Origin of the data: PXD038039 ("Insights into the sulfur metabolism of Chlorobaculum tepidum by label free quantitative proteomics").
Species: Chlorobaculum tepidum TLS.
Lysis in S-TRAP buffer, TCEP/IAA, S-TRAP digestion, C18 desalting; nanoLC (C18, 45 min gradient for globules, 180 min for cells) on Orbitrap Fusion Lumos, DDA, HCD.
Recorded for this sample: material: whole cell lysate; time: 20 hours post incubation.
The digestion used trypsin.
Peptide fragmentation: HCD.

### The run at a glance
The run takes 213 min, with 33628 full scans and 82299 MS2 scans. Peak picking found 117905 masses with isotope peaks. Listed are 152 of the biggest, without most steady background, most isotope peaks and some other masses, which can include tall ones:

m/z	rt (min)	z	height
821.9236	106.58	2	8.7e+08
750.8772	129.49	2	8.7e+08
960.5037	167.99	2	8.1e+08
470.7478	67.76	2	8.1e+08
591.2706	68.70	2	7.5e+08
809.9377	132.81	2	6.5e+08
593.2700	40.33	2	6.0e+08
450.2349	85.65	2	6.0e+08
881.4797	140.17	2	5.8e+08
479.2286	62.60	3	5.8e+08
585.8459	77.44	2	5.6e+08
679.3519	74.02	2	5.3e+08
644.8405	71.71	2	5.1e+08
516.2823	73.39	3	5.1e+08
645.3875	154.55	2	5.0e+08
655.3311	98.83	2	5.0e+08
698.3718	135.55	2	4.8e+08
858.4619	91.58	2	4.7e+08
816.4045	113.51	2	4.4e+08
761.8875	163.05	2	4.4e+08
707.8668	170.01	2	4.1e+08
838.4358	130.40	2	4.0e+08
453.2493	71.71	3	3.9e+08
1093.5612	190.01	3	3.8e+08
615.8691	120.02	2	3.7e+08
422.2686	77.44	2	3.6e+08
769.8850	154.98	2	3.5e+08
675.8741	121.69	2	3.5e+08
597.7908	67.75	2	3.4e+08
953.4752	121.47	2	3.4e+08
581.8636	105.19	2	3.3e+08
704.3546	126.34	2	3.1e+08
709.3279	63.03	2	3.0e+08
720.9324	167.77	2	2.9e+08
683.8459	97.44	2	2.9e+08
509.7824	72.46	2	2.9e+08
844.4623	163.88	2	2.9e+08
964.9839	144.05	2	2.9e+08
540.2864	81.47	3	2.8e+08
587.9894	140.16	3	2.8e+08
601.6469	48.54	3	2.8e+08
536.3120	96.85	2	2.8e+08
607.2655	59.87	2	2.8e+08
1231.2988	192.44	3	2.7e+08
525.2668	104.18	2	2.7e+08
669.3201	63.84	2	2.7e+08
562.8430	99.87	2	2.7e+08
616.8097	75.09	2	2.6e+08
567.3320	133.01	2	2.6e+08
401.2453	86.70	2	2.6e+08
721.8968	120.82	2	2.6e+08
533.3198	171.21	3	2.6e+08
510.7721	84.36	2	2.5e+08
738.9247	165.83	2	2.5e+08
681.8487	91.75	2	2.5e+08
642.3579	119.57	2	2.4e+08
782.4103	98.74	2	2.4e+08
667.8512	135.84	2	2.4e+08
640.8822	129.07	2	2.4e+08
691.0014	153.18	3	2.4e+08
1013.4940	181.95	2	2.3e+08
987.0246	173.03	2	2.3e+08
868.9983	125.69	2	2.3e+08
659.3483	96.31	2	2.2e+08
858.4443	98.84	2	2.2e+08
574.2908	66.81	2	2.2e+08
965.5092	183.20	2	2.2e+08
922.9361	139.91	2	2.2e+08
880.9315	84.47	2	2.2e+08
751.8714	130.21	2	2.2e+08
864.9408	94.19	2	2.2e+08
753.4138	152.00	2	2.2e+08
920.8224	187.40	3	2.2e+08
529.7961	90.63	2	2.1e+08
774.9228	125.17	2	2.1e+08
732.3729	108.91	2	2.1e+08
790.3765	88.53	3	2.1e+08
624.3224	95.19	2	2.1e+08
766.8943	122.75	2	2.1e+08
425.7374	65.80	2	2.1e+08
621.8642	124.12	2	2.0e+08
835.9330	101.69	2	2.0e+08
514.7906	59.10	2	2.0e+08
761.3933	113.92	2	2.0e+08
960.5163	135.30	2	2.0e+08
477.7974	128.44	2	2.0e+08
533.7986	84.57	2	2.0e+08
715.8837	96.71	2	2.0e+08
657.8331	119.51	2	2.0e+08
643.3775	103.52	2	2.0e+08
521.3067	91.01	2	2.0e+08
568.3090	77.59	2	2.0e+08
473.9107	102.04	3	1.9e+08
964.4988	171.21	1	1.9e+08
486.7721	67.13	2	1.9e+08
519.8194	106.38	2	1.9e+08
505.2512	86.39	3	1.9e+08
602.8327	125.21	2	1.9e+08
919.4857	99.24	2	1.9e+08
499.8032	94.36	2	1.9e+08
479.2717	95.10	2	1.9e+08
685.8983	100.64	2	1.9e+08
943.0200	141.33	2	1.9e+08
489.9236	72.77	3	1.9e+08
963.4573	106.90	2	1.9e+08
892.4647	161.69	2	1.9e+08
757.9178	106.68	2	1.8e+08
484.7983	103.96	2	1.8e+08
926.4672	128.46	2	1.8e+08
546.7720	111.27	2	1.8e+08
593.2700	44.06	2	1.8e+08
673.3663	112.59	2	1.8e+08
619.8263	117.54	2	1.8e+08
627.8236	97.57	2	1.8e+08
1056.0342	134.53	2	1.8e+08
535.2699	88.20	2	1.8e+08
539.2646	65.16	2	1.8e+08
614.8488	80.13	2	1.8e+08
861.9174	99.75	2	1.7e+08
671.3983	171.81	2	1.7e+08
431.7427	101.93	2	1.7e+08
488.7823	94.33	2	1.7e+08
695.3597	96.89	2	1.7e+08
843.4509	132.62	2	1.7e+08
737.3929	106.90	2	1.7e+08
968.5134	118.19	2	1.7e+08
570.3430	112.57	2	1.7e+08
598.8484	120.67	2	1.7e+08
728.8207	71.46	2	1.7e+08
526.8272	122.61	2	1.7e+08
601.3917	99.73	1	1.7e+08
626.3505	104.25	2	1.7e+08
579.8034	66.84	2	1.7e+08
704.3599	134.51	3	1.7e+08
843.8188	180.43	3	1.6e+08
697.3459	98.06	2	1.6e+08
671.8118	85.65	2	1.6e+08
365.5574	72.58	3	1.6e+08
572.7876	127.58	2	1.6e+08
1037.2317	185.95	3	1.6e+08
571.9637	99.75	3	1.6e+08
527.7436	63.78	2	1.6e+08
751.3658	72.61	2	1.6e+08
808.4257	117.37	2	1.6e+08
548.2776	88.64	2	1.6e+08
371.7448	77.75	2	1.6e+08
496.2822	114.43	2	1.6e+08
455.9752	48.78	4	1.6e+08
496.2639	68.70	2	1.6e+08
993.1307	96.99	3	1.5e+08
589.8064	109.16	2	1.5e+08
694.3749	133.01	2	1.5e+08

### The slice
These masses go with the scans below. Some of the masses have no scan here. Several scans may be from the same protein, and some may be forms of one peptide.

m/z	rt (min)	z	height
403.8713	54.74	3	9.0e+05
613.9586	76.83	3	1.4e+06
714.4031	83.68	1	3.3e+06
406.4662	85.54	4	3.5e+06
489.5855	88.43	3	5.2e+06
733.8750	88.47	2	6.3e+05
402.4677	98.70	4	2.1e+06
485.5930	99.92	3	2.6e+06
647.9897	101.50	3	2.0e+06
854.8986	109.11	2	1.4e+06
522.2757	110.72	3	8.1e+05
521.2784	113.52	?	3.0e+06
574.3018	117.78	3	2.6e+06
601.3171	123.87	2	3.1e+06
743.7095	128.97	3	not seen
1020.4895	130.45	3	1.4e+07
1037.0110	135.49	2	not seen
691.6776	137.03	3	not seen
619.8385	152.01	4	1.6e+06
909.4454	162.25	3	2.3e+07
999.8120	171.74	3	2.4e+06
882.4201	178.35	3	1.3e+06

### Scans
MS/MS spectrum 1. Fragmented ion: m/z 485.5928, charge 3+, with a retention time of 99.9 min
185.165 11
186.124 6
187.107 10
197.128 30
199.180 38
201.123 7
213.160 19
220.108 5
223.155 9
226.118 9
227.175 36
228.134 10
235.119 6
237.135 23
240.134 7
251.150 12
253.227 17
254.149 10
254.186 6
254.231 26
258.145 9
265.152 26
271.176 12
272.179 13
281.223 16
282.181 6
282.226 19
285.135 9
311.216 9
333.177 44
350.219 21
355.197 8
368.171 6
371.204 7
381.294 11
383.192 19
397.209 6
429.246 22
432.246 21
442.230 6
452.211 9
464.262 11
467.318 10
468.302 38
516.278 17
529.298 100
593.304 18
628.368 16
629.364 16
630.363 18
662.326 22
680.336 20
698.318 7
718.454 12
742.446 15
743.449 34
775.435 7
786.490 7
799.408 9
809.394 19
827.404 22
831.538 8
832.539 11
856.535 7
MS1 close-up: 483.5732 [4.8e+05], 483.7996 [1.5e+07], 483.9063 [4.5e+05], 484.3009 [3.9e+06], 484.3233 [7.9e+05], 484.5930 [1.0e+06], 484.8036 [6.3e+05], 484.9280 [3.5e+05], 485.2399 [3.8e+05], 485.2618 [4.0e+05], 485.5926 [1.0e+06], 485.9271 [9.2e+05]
Plausible peptides:
1. VHLNESFVPVGEK | 0.99
Peak annotations: {"237.135": "b2", "254.149": "PVG internal", "258.145": "y2-H2O", "265.152": "y5(2+)", "333.177": "y3", "350.219": "b3", "383.192": "PVGE internal", "432.246": "y4", "464.262": "b4", "529.298": "y5", "593.304": "b5", "628.368": "y6", "662.326": "b6-H2O", "680.336": "b6", "775.435": "y7", "799.408": "a7", "809.394": "b7-H2O", "827.404": "b7"}

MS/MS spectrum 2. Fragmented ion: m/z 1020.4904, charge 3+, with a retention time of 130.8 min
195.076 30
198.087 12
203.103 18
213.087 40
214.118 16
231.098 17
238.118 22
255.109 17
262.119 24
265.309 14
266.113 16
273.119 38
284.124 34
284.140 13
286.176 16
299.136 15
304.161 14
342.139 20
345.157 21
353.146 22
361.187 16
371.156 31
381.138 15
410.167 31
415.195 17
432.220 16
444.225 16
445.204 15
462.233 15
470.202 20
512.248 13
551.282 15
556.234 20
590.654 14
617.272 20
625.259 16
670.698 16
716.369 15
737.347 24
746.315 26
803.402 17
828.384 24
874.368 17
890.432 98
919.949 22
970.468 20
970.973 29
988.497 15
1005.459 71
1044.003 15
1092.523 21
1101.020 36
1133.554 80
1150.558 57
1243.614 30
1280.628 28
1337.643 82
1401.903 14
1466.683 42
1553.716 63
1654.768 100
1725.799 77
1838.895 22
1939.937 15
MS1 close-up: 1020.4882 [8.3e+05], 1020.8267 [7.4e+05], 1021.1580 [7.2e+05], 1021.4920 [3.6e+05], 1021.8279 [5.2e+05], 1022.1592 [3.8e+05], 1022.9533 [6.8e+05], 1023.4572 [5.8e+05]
Plausible peptides:
1. ETASGQSVVNFTLATSEGFKDSSGNLQER | 0.99
Peak annotations: {"203.103": "a2", "213.087": "b2-H2O", "214.118": "VN internal", "231.098": "b2", "255.109": "SGQ-H2O internal", "262.119": "NF internal", "273.119": "SGQ internal", "284.124": "b3-H2O", "286.176": "SVV internal", "304.161": "y2", "361.187": "VNF internal", "371.156": "b4-H2O", "415.195": "y3-NH3", "432.220": "y3", "462.233": "VNFT internal", "556.234": "b6-H2O", "716.369": "y6", "803.402": "y7", "890.432": "y8", "919.949": "y17(2+)", "970.468": "y18(2+)", "970.973": "y18(2+) M+1", "1005.459": "y9", "1044.003": "y19(2+)", "1092.523": "y20-NH3(2+)", "1101.020": "y20(2+)", "1133.554": "y10", "1150.558": "y21(2+)", "1243.614": "y23(2+)", "1280.628": "y11", "1337.643": "y12", "1466.683": "y13", "1553.716": "y14", "1654.768": "y15", "1725.799": "y16", "1838.895": "y17", "1939.937": "y18"}

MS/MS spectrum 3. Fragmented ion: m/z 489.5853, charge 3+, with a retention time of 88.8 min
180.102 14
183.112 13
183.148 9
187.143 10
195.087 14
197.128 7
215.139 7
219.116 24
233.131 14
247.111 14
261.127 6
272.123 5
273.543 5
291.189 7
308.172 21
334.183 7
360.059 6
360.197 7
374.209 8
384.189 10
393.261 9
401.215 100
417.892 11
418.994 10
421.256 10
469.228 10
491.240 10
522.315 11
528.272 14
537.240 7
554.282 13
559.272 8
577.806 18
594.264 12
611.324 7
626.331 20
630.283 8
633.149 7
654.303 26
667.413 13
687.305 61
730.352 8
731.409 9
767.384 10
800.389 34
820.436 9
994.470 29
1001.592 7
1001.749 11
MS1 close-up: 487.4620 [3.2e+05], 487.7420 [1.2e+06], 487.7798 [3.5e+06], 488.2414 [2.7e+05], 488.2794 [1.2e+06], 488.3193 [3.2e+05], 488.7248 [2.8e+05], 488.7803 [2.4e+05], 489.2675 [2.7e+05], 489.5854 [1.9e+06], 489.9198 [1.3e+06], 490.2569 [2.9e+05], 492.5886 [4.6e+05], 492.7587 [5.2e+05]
Plausible peptides:
1. VM[Oxidation]LIGHLGNDPER | 0.99
Peak annotations: {"183.112": "b2-CH4SO", "195.087": "GH internal", "219.116": "a2", "233.131": "M[Oxidation]L-CO internal", "247.111": "b2", "261.127": "M[Oxidation]L internal", "308.172": "IGH internal", "334.183": "b6(2+)", "360.197": "b3", "374.209": "M[Oxidation]LI internal", "384.189": "y3-NH3", "401.215": "y3", "421.256": "LIGH internal", "469.228": "y8(2+)", "554.282": "y10(2+)", "630.283": "y5", "687.305": "y6", "800.389": "y7", "994.470": "y9"}

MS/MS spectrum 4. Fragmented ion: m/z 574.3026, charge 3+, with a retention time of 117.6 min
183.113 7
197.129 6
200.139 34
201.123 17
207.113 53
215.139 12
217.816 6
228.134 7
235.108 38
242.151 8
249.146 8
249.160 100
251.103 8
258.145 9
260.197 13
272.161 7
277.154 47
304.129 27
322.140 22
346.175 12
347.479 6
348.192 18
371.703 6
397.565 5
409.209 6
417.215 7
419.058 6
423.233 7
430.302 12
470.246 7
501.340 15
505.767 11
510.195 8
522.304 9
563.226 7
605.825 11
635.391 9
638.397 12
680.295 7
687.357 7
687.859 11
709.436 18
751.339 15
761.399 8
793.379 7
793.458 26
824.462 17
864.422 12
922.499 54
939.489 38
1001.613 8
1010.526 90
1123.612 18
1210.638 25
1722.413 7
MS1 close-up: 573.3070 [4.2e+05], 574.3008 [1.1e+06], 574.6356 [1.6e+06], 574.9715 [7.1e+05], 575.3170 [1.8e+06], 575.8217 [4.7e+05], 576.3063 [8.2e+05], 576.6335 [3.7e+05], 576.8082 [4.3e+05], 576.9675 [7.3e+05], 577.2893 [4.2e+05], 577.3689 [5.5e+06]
Plausible peptides:
1. IYAYSIADDAHAGLLK | 0.99
Peak annotations: {"183.113": "SI-H2O internal", "201.123": "SI internal", "207.113": "YA-CO internal", "235.108": "YA internal", "242.151": "AGL internal", "249.160": "a2", "251.103": "YS internal", "260.197": "y2", "272.161": "SIA internal", "277.154": "b2", "304.129": "AYS-H2O internal", "322.140": "AYS internal", "348.192": "b3", "430.302": "y4", "470.246": "y9(2+)", "501.340": "y5", "505.767": "y10(2+)", "605.825": "y12(2+)", "638.397": "y6", "687.357": "y13(2+)", "687.859": "y13(2+) M+1", "709.436": "y7", "824.462": "y8", "939.489": "y9", "1010.526": "y10", "1123.612": "y11", "1210.638": "y12"}

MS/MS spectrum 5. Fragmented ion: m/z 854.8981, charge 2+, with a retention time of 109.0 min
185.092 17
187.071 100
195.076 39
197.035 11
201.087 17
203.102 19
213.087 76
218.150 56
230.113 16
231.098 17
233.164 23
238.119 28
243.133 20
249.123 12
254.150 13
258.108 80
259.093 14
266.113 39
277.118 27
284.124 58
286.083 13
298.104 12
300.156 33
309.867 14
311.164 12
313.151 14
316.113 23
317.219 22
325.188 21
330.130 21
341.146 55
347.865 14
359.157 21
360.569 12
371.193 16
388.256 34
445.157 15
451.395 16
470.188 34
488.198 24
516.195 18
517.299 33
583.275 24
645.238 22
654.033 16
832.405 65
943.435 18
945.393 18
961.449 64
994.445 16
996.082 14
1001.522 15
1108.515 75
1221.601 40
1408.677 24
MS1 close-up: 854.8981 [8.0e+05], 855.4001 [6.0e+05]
Plausible peptides:
1. ETAGELFEGEEEAVAK | 0.99
Peak annotations: {"187.071": "GE internal", "201.087": "EA internal", "203.102": "a2", "213.087": "b2-H2O", "218.150": "y2", "230.113": "TAG internal", "231.098": "b2", "243.133": "EL internal", "249.123": "FE-CO internal", "258.108": "AGE internal", "259.093": "EE internal", "277.118": "FE internal", "284.124": "b3-H2O", "298.104": "EGE-H2O internal", "300.156": "GEL internal", "316.113": "EGE internal", "317.219": "y3", "330.130": "EEA internal", "341.146": "b4-H2O", "359.157": "b4", "371.193": "AGEL internal", "388.256": "y4", "445.157": "EGEE internal", "470.188": "b5-H2O", "488.198": "b5", "517.299": "y5", "583.275": "b6-H2O", "832.405": "y8", "943.435": "y9-H2O", "961.449": "y9", "1108.515": "y10", "1221.601": "y11"}

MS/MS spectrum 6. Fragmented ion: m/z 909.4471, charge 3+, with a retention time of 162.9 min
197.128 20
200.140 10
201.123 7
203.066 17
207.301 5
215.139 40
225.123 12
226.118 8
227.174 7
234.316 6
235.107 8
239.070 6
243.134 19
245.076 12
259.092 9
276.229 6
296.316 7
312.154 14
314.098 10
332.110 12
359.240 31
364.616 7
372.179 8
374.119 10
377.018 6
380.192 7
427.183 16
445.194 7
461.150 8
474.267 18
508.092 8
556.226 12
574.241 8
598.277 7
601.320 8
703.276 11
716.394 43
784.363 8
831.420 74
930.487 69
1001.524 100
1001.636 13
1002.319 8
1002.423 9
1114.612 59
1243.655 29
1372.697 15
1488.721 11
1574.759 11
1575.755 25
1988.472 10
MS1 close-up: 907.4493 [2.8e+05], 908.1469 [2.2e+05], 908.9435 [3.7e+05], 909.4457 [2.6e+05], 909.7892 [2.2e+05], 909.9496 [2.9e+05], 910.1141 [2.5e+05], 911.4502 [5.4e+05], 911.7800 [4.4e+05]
Plausible peptides: unassigned
Part of the spectrum fits: ELSDEELAVDIEDAIR/2 at m/z 908.94, with b2 243.134, y3 359.240, b4 445.194, y4 474.267, b6 703.276, y6 716.394, y7 831.420, y8 930.487, y9 1001.524, y10 1114.612, y11 1243.655, y12 1372.697, y14 1574.759

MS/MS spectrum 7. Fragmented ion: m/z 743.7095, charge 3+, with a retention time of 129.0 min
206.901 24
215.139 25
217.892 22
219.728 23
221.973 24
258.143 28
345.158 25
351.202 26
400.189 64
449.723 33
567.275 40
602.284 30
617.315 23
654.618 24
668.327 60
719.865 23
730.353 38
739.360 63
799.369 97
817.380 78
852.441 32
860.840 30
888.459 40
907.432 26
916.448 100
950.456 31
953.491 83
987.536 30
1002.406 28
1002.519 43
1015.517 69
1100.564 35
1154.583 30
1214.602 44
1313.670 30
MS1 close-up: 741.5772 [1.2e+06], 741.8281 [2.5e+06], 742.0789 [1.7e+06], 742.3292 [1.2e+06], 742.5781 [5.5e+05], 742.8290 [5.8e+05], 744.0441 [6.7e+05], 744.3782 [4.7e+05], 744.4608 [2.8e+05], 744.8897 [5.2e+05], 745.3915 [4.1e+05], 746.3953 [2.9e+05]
Plausible peptides:
1. RETASGQSVVNFTLATSEGFK | 0.99
Peak annotations: {"215.139": "TL internal", "351.202": "y3", "400.189": "b8-H2O(2+)", "449.723": "b9-H2O(2+)", "567.275": "y5", "602.284": "b6", "668.327": "y6", "730.353": "b7", "739.360": "y7", "799.369": "b8-H2O", "817.380": "b8", "852.441": "y8", "916.448": "b9", "953.491": "y9", "1015.517": "b10", "1100.564": "y10", "1214.602": "y11", "1313.670": "y12"}

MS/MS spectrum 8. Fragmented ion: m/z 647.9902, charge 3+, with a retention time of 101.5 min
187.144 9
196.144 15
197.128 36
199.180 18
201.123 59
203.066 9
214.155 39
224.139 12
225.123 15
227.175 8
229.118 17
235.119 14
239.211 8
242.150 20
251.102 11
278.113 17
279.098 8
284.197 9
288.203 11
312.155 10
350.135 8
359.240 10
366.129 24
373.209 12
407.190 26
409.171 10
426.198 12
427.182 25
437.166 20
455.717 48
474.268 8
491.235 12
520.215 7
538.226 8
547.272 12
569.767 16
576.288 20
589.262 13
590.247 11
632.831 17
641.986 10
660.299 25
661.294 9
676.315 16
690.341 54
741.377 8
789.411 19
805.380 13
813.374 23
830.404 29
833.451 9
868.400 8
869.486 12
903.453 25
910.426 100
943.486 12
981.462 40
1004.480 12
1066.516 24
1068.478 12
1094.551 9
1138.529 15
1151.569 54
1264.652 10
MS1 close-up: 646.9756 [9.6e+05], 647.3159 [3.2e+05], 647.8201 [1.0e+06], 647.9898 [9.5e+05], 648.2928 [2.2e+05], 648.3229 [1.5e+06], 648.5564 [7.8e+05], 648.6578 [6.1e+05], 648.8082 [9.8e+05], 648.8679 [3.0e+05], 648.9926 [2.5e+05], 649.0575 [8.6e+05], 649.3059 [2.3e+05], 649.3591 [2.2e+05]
Plausible peptides:
1. QLSDYAIGLAPHESSPEK | 0.99
Peak annotations: {"201.123": "LS internal", "203.066": "SD internal", "214.155": "a2", "224.139": "b2-H2O", "225.123": "b2-NH3", "235.119": "PH internal", "242.150": "b2", "251.102": "DY-CO internal", "279.098": "DY internal", "284.197": "IGL internal", "312.155": "b3-NH3", "350.135": "DYA internal", "366.129": "SDY internal", "373.209": "y3", "407.190": "y7(2+)", "426.198": "b4-H2O", "427.182": "b4-NH3", "437.166": "SDYA internal", "455.717": "y8(2+)", "491.235": "y9(2+)", "538.226": "PHESS internal", "547.272": "y5", "576.288": "y11(2+)", "589.262": "b5-H2O", "590.247": "b5-NH3", "632.831": "y12(2+)", "641.986": "p-H2O(3+)", "660.299": "b6-H2O", "676.315": "y6", "813.374": "y7", "830.404": "b8-H2O", "910.426": "y8", "943.486": "b9-H2O", "981.462": "y9", "1094.551": "y10", "1151.569": "y11", "1264.652": "y12"}

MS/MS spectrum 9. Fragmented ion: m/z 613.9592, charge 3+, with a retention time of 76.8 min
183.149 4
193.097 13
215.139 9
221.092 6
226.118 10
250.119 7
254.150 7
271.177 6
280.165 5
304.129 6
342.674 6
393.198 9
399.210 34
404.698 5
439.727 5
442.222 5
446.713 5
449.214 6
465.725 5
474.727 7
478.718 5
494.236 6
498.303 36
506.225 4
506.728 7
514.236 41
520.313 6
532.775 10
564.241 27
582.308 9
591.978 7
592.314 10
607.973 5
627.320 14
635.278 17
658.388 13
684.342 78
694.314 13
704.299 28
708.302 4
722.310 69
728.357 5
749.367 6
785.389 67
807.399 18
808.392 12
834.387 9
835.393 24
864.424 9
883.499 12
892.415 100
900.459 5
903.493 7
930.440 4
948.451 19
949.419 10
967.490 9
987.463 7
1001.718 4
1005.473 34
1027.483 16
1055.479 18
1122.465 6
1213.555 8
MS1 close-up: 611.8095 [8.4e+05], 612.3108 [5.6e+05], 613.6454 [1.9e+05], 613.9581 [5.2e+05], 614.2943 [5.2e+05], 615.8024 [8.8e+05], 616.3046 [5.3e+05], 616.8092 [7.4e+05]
Plausible peptides:
1. RYEDASLGYTGIDSHR | 0.99
Peak annotations: {"193.097": "GY-CO internal", "221.092": "GY internal", "342.674": "y6(2+)", "393.198": "y7(2+)", "399.210": "y3", "446.713": "b8(2+)", "449.214": "b3", "465.725": "y8-H2O(2+)", "474.727": "y8(2+)", "494.236": "y9-H2O(2+)", "514.236": "y4", "564.241": "b4", "627.320": "y5", "635.278": "b5", "684.342": "y6", "694.314": "a6", "704.299": "b6-H2O", "722.310": "b6", "785.389": "y7", "807.399": "a7", "835.393": "b7", "864.424": "a8", "892.415": "b8", "930.440": "y8-H2O", "948.451": "y8", "987.463": "y9-H2O", "1005.473": "y9", "1027.483": "a9", "1055.479": "b9", "1213.555": "b11"}

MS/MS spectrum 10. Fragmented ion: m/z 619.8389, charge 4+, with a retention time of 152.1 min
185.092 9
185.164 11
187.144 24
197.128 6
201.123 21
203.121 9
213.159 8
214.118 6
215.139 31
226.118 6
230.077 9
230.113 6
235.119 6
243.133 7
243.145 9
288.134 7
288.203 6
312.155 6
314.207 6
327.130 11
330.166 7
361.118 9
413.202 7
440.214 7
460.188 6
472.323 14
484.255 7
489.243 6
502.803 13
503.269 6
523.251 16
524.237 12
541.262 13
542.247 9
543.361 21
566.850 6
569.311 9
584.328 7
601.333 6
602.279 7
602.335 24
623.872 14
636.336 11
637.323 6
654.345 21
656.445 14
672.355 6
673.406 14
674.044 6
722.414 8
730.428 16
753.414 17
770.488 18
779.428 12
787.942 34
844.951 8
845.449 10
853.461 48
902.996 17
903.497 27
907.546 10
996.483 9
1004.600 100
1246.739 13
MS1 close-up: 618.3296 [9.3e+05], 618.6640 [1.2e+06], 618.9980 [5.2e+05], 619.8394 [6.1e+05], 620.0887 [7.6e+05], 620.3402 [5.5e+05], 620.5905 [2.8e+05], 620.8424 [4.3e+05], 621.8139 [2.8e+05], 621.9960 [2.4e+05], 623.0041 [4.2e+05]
Plausible peptides:
1. QTDLTLVMDNVNKPHNLAAIIR | 0.99
Peak annotations: {"185.164": "LV-CO internal", "187.144": "LT-CO internal", "197.128": "LT-H2O internal", "213.159": "LV internal", "214.118": "NV internal", "215.139": "LT internal", "230.077": "DN internal", "230.113": "b2", "235.119": "PH internal", "243.145": "NK internal", "288.203": "y2", "312.155": "TDL-H2O internal", "314.207": "TLV internal", "327.130": "b3-H2O", "330.166": "TDL internal", "361.118": "MDN internal", "440.214": "b4-H2O", "460.188": "VMDN internal", "472.323": "y4", "502.803": "y9(2+)", "541.262": "b5-H2O", "542.247": "b5-NH3", "543.361": "y5", "566.850": "y10(2+)", "569.311": "y15(3+)", "602.335": "y16(3+)", "623.872": "y11(2+)", "654.345": "b6-H2O", "656.445": "y6", "672.355": "b6", "673.406": "y12(2+)", "730.428": "y13(2+)", "753.414": "b7-H2O", "770.488": "y7", "779.428": "y14-NH3(2+)", "787.942": "y14(2+)", "844.951": "y15-NH3(2+)", "845.449": "y15-NH3(2+) M+1", "853.461": "y15(2+)", "902.996": "y16(2+)", "903.497": "y16(2+) M+1", "907.546": "y8", "1004.600": "y9", "1246.739": "y11"}

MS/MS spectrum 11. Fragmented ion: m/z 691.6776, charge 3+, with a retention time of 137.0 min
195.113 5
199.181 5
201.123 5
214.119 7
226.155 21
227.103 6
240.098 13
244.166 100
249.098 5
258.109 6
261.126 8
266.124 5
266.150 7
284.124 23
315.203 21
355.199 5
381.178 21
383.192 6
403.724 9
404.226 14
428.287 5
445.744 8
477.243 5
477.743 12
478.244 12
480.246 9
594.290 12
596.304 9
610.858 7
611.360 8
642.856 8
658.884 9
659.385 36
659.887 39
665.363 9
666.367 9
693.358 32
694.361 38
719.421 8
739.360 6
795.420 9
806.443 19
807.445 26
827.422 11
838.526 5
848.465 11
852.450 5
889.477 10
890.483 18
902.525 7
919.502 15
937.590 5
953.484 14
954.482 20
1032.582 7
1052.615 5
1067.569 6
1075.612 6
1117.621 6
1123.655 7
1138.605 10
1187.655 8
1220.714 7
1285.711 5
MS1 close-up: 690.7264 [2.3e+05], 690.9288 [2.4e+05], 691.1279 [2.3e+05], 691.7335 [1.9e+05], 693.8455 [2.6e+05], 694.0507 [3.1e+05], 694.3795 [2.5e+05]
Compared with scan 7, this peptide measures about 156.10 Da lighter. Shared peaks include scan 7's y7, y8 and y9.
Plausible peptides:
1. ETASGQSVVNFTLATSEGFK | 0.60
Peak annotations: {"284.124": "b3-H2O", "477.243": "y9(2+)", "480.246": "y4", "739.360": "y7", "852.450": "y8", "953.484": "y9"}
Looks chimeric with: EQYPETM[Oxidation]FLAEAFTRPK/3 at m/z 692.00, with y2 244.166, b2 258.109, y6 719.421, y7 848.465, y8 919.502, y9 1032.582

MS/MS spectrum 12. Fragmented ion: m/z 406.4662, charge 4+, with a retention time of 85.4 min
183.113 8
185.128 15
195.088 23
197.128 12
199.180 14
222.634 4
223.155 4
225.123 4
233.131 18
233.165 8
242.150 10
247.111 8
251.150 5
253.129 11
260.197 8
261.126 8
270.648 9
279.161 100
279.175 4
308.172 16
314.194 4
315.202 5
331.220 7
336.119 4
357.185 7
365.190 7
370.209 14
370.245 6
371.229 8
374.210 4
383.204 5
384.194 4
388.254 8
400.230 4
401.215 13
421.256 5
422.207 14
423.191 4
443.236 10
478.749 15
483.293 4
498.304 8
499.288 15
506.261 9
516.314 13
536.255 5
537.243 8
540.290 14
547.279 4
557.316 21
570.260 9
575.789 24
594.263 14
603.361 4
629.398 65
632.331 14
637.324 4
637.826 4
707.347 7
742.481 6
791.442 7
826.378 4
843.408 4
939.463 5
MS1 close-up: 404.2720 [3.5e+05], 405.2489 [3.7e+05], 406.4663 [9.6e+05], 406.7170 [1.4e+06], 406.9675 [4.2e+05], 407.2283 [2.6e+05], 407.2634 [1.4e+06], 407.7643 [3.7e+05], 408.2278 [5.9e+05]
Relative to scan 3, the neutral mass is about 156.10 Da heavier. Recurring here: scan 3's b2. Shifted by that mass, divided by the ion's charge: that scan's y3 to 557.316 (y4 here), y6 to 843.408 (y7 here), y8(2+) to 547.279 (y9(2+) here), y10(2+) to 632.331 (y11(2+) here).
Plausible peptides:
1. VM[Oxidation]LIGHLGNDPERR | 0.99
Peak annotations: {"183.113": "b2-CH4SO", "247.111": "b2", "270.648": "y4-NH3(2+)", "279.161": "y4(2+)", "308.172": "IGH internal", "314.194": "y2-NH3", "331.220": "y2", "365.190": "y9(3+)", "374.210": "M[Oxidation]LI internal", "383.204": "PER internal", "384.194": "y10(3+)", "421.256": "LIGH internal", "422.207": "y7(2+)", "443.236": "y3-NH3", "478.749": "y8(2+)", "540.290": "y4-NH3", "547.279": "y9(2+)", "557.316": "y4", "575.789": "y10(2+)", "603.361": "b6-CH4SO", "632.331": "y11(2+)", "826.378": "y7-NH3", "843.408": "y7", "939.463": "y8-NH3"}
Looks chimeric with: ALLQQLK/2 at m/z 407.26, with b2 185.128, y2 260.197, y3 388.254, y4 516.314, y5 629.398, y6 742.481

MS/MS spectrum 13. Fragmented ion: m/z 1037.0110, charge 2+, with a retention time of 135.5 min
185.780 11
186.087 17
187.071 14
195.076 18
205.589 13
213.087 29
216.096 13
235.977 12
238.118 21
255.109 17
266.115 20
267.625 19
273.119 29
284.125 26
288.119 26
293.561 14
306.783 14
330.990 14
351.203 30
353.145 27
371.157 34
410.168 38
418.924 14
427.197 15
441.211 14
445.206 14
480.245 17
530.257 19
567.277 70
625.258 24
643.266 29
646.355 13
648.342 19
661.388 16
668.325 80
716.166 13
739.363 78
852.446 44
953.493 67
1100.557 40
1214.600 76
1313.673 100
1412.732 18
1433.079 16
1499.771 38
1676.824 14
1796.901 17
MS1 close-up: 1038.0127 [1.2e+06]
Relative to scan 7, the neutral mass is about 156.10 Da lighter. Recurring here: that scan's y5, y6, y7, y8, y9, y10, y11 and y12.
Plausible peptides:
1. ETASGQSVVNFTLATSEGFK | 0.99
Peak annotations: {"186.087": "GQ internal", "187.071": "EG internal", "213.087": "b2-H2O", "216.096": "QS internal", "255.109": "SGQ-H2O internal", "273.119": "SGQ internal", "284.125": "b3-H2O", "351.203": "y3", "371.157": "b4-H2O", "480.245": "y4", "567.277": "y5", "643.266": "b7-H2O", "668.325": "y6", "739.363": "y7", "852.446": "y8", "953.493": "y9", "1100.557": "y10", "1214.600": "y11", "1313.673": "y12", "1412.732": "y13", "1499.771": "y14"}

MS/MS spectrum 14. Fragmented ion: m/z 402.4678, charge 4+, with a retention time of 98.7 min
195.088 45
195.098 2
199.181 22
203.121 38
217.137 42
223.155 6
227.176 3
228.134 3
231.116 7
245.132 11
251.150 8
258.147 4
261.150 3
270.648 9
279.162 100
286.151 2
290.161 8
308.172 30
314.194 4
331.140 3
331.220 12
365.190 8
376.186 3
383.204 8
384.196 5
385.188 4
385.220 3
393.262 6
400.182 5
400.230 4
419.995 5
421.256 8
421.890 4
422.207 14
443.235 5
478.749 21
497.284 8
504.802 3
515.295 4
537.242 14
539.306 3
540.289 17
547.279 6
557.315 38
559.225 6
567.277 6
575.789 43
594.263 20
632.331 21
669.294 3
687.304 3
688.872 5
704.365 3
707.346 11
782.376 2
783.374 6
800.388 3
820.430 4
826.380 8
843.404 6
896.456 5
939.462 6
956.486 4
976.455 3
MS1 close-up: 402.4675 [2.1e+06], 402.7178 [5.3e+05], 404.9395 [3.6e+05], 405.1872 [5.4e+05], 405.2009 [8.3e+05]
Relative to scan 12, the neutral mass is about 15.99 Da lighter. Shared peaks include scan 12's y7, y7(2+), y8(2+), y9(2+), y9(3+), y10(2+), y10(3+) and y11(2+). Shifted by that mass: that scan's b2 to 231.116.
Plausible peptides:
1. VMLIGHLGNDPERR | 0.99
Peak annotations: {"195.088": "GH internal", "199.181": "LI-CO internal", "203.121": "a2", "217.137": "ML-CO internal", "223.155": "HL-CO internal", "227.176": "LI internal", "231.116": "b2", "245.132": "ML internal", "251.150": "HL internal", "270.648": "y4-NH3(2+)", "279.162": "y4(2+)", "286.151": "ER internal", "308.172": "IGH internal", "314.194": "y2-NH3", "331.220": "y2", "365.190": "y9(3+)", "383.204": "PER internal", "384.196": "y10(3+)", "400.182": "LGND internal", "421.256": "LIGH internal", "421.890": "y11(3+)", "422.207": "y7(2+)", "443.235": "y3-NH3", "478.749": "y8(2+)", "539.306": "y4-H2O", "540.289": "y4-NH3", "547.279": "y9(2+)", "557.315": "y4", "567.277": "y10-NH3(2+)", "575.789": "y10(2+)", "632.331": "y11(2+)", "688.872": "y12(2+)", "826.380": "y7-NH3", "843.404": "y7", "939.462": "y8-NH3", "956.486": "y8"}

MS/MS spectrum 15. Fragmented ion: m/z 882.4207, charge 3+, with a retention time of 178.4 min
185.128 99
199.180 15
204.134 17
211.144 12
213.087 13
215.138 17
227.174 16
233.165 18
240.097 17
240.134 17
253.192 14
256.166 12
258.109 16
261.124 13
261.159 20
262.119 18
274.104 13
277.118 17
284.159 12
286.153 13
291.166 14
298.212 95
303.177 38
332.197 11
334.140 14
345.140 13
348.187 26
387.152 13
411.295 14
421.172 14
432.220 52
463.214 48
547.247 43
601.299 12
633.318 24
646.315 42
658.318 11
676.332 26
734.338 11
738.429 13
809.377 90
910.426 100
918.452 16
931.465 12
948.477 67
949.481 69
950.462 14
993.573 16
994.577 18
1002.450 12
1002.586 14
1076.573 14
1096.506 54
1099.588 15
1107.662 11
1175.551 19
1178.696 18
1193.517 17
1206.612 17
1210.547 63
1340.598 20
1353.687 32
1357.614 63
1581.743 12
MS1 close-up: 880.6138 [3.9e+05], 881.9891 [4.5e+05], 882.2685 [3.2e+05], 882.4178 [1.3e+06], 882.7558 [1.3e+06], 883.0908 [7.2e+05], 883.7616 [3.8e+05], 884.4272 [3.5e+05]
Plausible peptides:
1. ALASGEFIEEQIFNWTYVDEQR | 0.99
Peak annotations: {"185.128": "b2", "233.165": "FI-CO internal", "240.097": "EQ-H2O internal", "256.166": "b3", "258.109": "EQ internal", "261.159": "FI internal", "262.119": "FN internal", "274.104": "SGE internal", "277.118": "EF internal", "286.153": "y2-NH3", "303.177": "y2", "334.140": "GEF internal", "345.140": "ASGE internal", "387.152": "EEQ internal", "421.172": "SGEF internal", "432.220": "y3", "547.247": "y4", "646.315": "y5", "658.318": "b7-H2O", "676.332": "b7", "809.377": "y6", "910.426": "y7", "918.452": "b9", "1096.506": "y8", "1175.551": "b11", "1193.517": "y9-NH3", "1210.547": "y9", "1340.598": "y10-NH3", "1357.614": "y10", "1581.743": "y12-NH3"}

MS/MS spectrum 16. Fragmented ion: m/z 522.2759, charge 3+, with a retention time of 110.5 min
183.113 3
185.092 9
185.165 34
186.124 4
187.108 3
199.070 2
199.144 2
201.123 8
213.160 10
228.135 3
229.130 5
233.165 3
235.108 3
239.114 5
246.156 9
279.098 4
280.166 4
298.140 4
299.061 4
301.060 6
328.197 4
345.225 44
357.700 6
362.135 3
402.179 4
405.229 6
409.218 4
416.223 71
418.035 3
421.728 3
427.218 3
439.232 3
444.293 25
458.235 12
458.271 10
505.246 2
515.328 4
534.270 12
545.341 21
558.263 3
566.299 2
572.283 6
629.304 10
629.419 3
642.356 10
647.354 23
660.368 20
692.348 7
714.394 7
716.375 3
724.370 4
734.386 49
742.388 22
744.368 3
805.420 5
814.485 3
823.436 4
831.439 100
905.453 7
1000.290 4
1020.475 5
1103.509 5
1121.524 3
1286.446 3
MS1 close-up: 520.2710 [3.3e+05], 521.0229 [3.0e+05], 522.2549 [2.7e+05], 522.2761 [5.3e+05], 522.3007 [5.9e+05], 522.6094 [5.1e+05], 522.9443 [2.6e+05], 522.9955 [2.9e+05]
Plausible peptides:
1. GLTHYGLYDTVVAR | 0.99
Peak annotations: {"229.130": "y2-NH3", "246.156": "y2", "328.197": "y3-NH3", "345.225": "y3", "402.179": "THY internal", "409.218": "b4", "444.293": "y4", "545.341": "y5", "572.283": "b5", "629.304": "b6", "642.356": "y6-H2O", "660.368": "y6", "714.394": "a7", "742.388": "b7", "805.420": "y7-H2O", "823.436": "y7", "905.453": "b8", "1020.475": "b9", "1103.509": "b10-H2O", "1121.524": "b10"}
Looks chimeric with: IVPSLEMVR/2 at m/z 522.30, with b2 213.160, y3 405.229, y4 534.270, y5 647.354, y6 734.386, y7 831.439

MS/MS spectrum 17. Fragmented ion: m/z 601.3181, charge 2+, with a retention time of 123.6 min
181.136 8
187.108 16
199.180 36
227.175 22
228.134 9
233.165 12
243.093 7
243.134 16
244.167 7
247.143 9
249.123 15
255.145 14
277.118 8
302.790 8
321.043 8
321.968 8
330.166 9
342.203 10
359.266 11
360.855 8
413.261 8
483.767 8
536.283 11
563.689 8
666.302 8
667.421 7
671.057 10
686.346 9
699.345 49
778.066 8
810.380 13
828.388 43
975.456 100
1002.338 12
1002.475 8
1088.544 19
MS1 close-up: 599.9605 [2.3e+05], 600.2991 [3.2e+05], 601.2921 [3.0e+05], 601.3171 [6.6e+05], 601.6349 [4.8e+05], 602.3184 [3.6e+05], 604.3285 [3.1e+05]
Plausible peptides:
1. LLFEYTYPR | 0.99
Peak annotations: {"199.180": "a2", "227.175": "b2", "249.123": "FE-CO internal", "255.145": "y2-NH3", "277.118": "FE internal", "536.283": "y4", "699.345": "y5", "810.380": "y6-H2O", "828.388": "y6", "975.456": "y7", "1088.544": "y8"}

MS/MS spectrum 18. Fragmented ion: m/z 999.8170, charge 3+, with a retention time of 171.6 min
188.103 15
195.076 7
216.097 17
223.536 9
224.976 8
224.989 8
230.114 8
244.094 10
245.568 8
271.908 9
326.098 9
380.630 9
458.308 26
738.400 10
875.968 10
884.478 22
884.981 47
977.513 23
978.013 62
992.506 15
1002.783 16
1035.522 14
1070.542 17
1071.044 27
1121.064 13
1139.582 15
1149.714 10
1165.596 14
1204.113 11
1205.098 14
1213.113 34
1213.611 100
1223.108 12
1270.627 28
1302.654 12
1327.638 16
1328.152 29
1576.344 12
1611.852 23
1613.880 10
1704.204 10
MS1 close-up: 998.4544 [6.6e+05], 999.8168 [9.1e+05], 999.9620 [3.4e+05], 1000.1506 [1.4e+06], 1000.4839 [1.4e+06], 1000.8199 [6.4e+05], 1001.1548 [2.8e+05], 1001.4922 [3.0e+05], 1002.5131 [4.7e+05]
Plausible peptides:
1. NTQDNPSTADADRPLVYFGSFQDLLGR | 0.90
Peak annotations: {"188.103": "a2", "216.097": "b2", "458.308": "y4", "875.968": "y15-NH3(2+)", "884.478": "y15(2+)", "977.513": "y17(2+)", "992.506": "y9", "1070.542": "y19(2+)", "1071.044": "y19(2+) M+1", "1121.064": "y20(2+)", "1139.582": "y10", "1204.113": "y22-H2O(2+)", "1213.113": "y22(2+)", "1302.654": "y11", "1327.638": "y24(2+)", "1611.852": "y14"}

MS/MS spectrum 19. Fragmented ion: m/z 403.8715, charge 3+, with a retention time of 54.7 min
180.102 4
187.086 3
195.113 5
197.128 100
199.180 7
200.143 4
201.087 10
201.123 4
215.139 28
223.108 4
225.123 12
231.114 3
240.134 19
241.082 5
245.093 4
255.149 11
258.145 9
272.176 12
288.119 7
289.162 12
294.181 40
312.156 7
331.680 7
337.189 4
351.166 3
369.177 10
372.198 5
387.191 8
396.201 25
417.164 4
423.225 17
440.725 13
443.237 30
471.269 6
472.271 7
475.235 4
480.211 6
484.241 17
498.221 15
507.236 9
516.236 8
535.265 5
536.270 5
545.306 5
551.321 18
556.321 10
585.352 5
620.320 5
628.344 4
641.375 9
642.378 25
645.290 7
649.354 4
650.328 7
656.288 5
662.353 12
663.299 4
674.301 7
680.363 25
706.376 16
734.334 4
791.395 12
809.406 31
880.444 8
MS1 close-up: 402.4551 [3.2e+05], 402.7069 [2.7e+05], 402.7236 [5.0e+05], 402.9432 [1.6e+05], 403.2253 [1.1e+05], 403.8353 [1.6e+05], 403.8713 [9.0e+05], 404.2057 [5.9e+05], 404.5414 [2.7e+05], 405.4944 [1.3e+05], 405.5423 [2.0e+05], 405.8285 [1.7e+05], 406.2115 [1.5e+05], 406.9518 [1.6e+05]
Plausible peptides:
1. ELSAEEKEFK | 0.99
Peak annotations: {"215.139": "a2", "225.123": "b2-H2O", "288.119": "SAE internal", "294.181": "y2", "312.156": "b3-H2O", "331.680": "y5-H2O(2+)", "369.177": "EEK-H2O internal", "387.191": "EEK internal", "396.201": "y6-H2O(2+)", "417.164": "SAEE internal", "423.225": "y3", "440.725": "y7(2+)", "475.235": "y8-H2O(2+)", "484.241": "y8(2+)", "551.321": "y4", "662.353": "y5-H2O", "680.363": "y5", "791.395": "y6-H2O", "809.406": "y6", "880.444": "y7"}

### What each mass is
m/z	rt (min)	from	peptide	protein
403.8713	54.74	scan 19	ELSAEEKEFK	Type III restriction system endonuclease, putative (Q8KD93)
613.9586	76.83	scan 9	RYEDASLGYTGIDSHR	Type III restriction system endonuclease, putative (Q8KD93)
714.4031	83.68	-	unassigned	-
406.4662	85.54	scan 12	VM[Oxidation]LIGHLGNDPERR	ssb1
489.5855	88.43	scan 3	VM[Oxidation]LIGHLGNDPER	ssb1
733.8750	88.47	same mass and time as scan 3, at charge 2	VM[Oxidation]LIGHLGNDPER	ssb1
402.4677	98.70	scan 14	VMLIGHLGNDPERR	ssb1
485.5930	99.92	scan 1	VHLNESFVPVGEK	spoU
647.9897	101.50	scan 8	QLSDYAIGLAPHESSPEK	Type III restriction system endonuclease, putative (Q8KD93)
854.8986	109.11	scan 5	ETAGELFEGEEEAVAK	Type III restriction system endonuclease, putative (Q8KD93)
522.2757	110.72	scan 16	GLTHYGLYDTVVAR	Type III restriction system endonuclease, putative (Q8KD93)
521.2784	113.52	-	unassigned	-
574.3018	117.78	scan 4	IYAYSIADDAHAGLLK	Type III restriction system endonuclease, putative (Q8KD93)
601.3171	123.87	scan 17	LLFEYTYPR	spoU
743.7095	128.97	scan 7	RETASGQSVVNFTLATSEGFK	ssb1
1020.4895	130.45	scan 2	ETASGQSVVNFTLATSEGFKDSSGNLQER	ssb1
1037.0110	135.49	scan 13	ETASGQSVVNFTLATSEGFK	ssb1
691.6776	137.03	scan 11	ETASGQSVVNFTLATSEGFK (uncertain)	ssb1, if the peptide is right
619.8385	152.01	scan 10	QTDLTLVMDNVNKPHNLAAIIR	spoU
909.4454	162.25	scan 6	unassigned	-
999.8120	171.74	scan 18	NTQDNPSTADADRPLVYFGSFQDLLGR	Type III restriction system endonuclease, putative (Q8KD93)
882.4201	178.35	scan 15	ALASGEFIEEQIFNWTYVDEQR	Type III restriction system endonuclease, putative (Q8KD93)

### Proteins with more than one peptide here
- Scans 1, 10 and 17: 3 peptides of tRNA (guanosine(18)-2'-O)-methyltransferase (spoU, Q8KE14). These scans cover residues 31-52, 87-99 and 198-206 of its 229 residues.
- Scans 2, 3, 7, 12, 13 and 14: 5 peptides of Single-stranded DNA-binding protein 1 (ssb1, Q8KB47). These scans cover residues 8-50 of its 162 residues. Scan 11 may belong here too.
- Scans 4, 5, 8, 9, 15, 16, 18 and 19: 8 peptides of Type III restriction system endonuclease, putative (CT1161, Q8KD93). These scans cover residues 22-37, 216-242, 275-290, 336-357, 602-619, 732-741 and 818-847 of its 863 residues.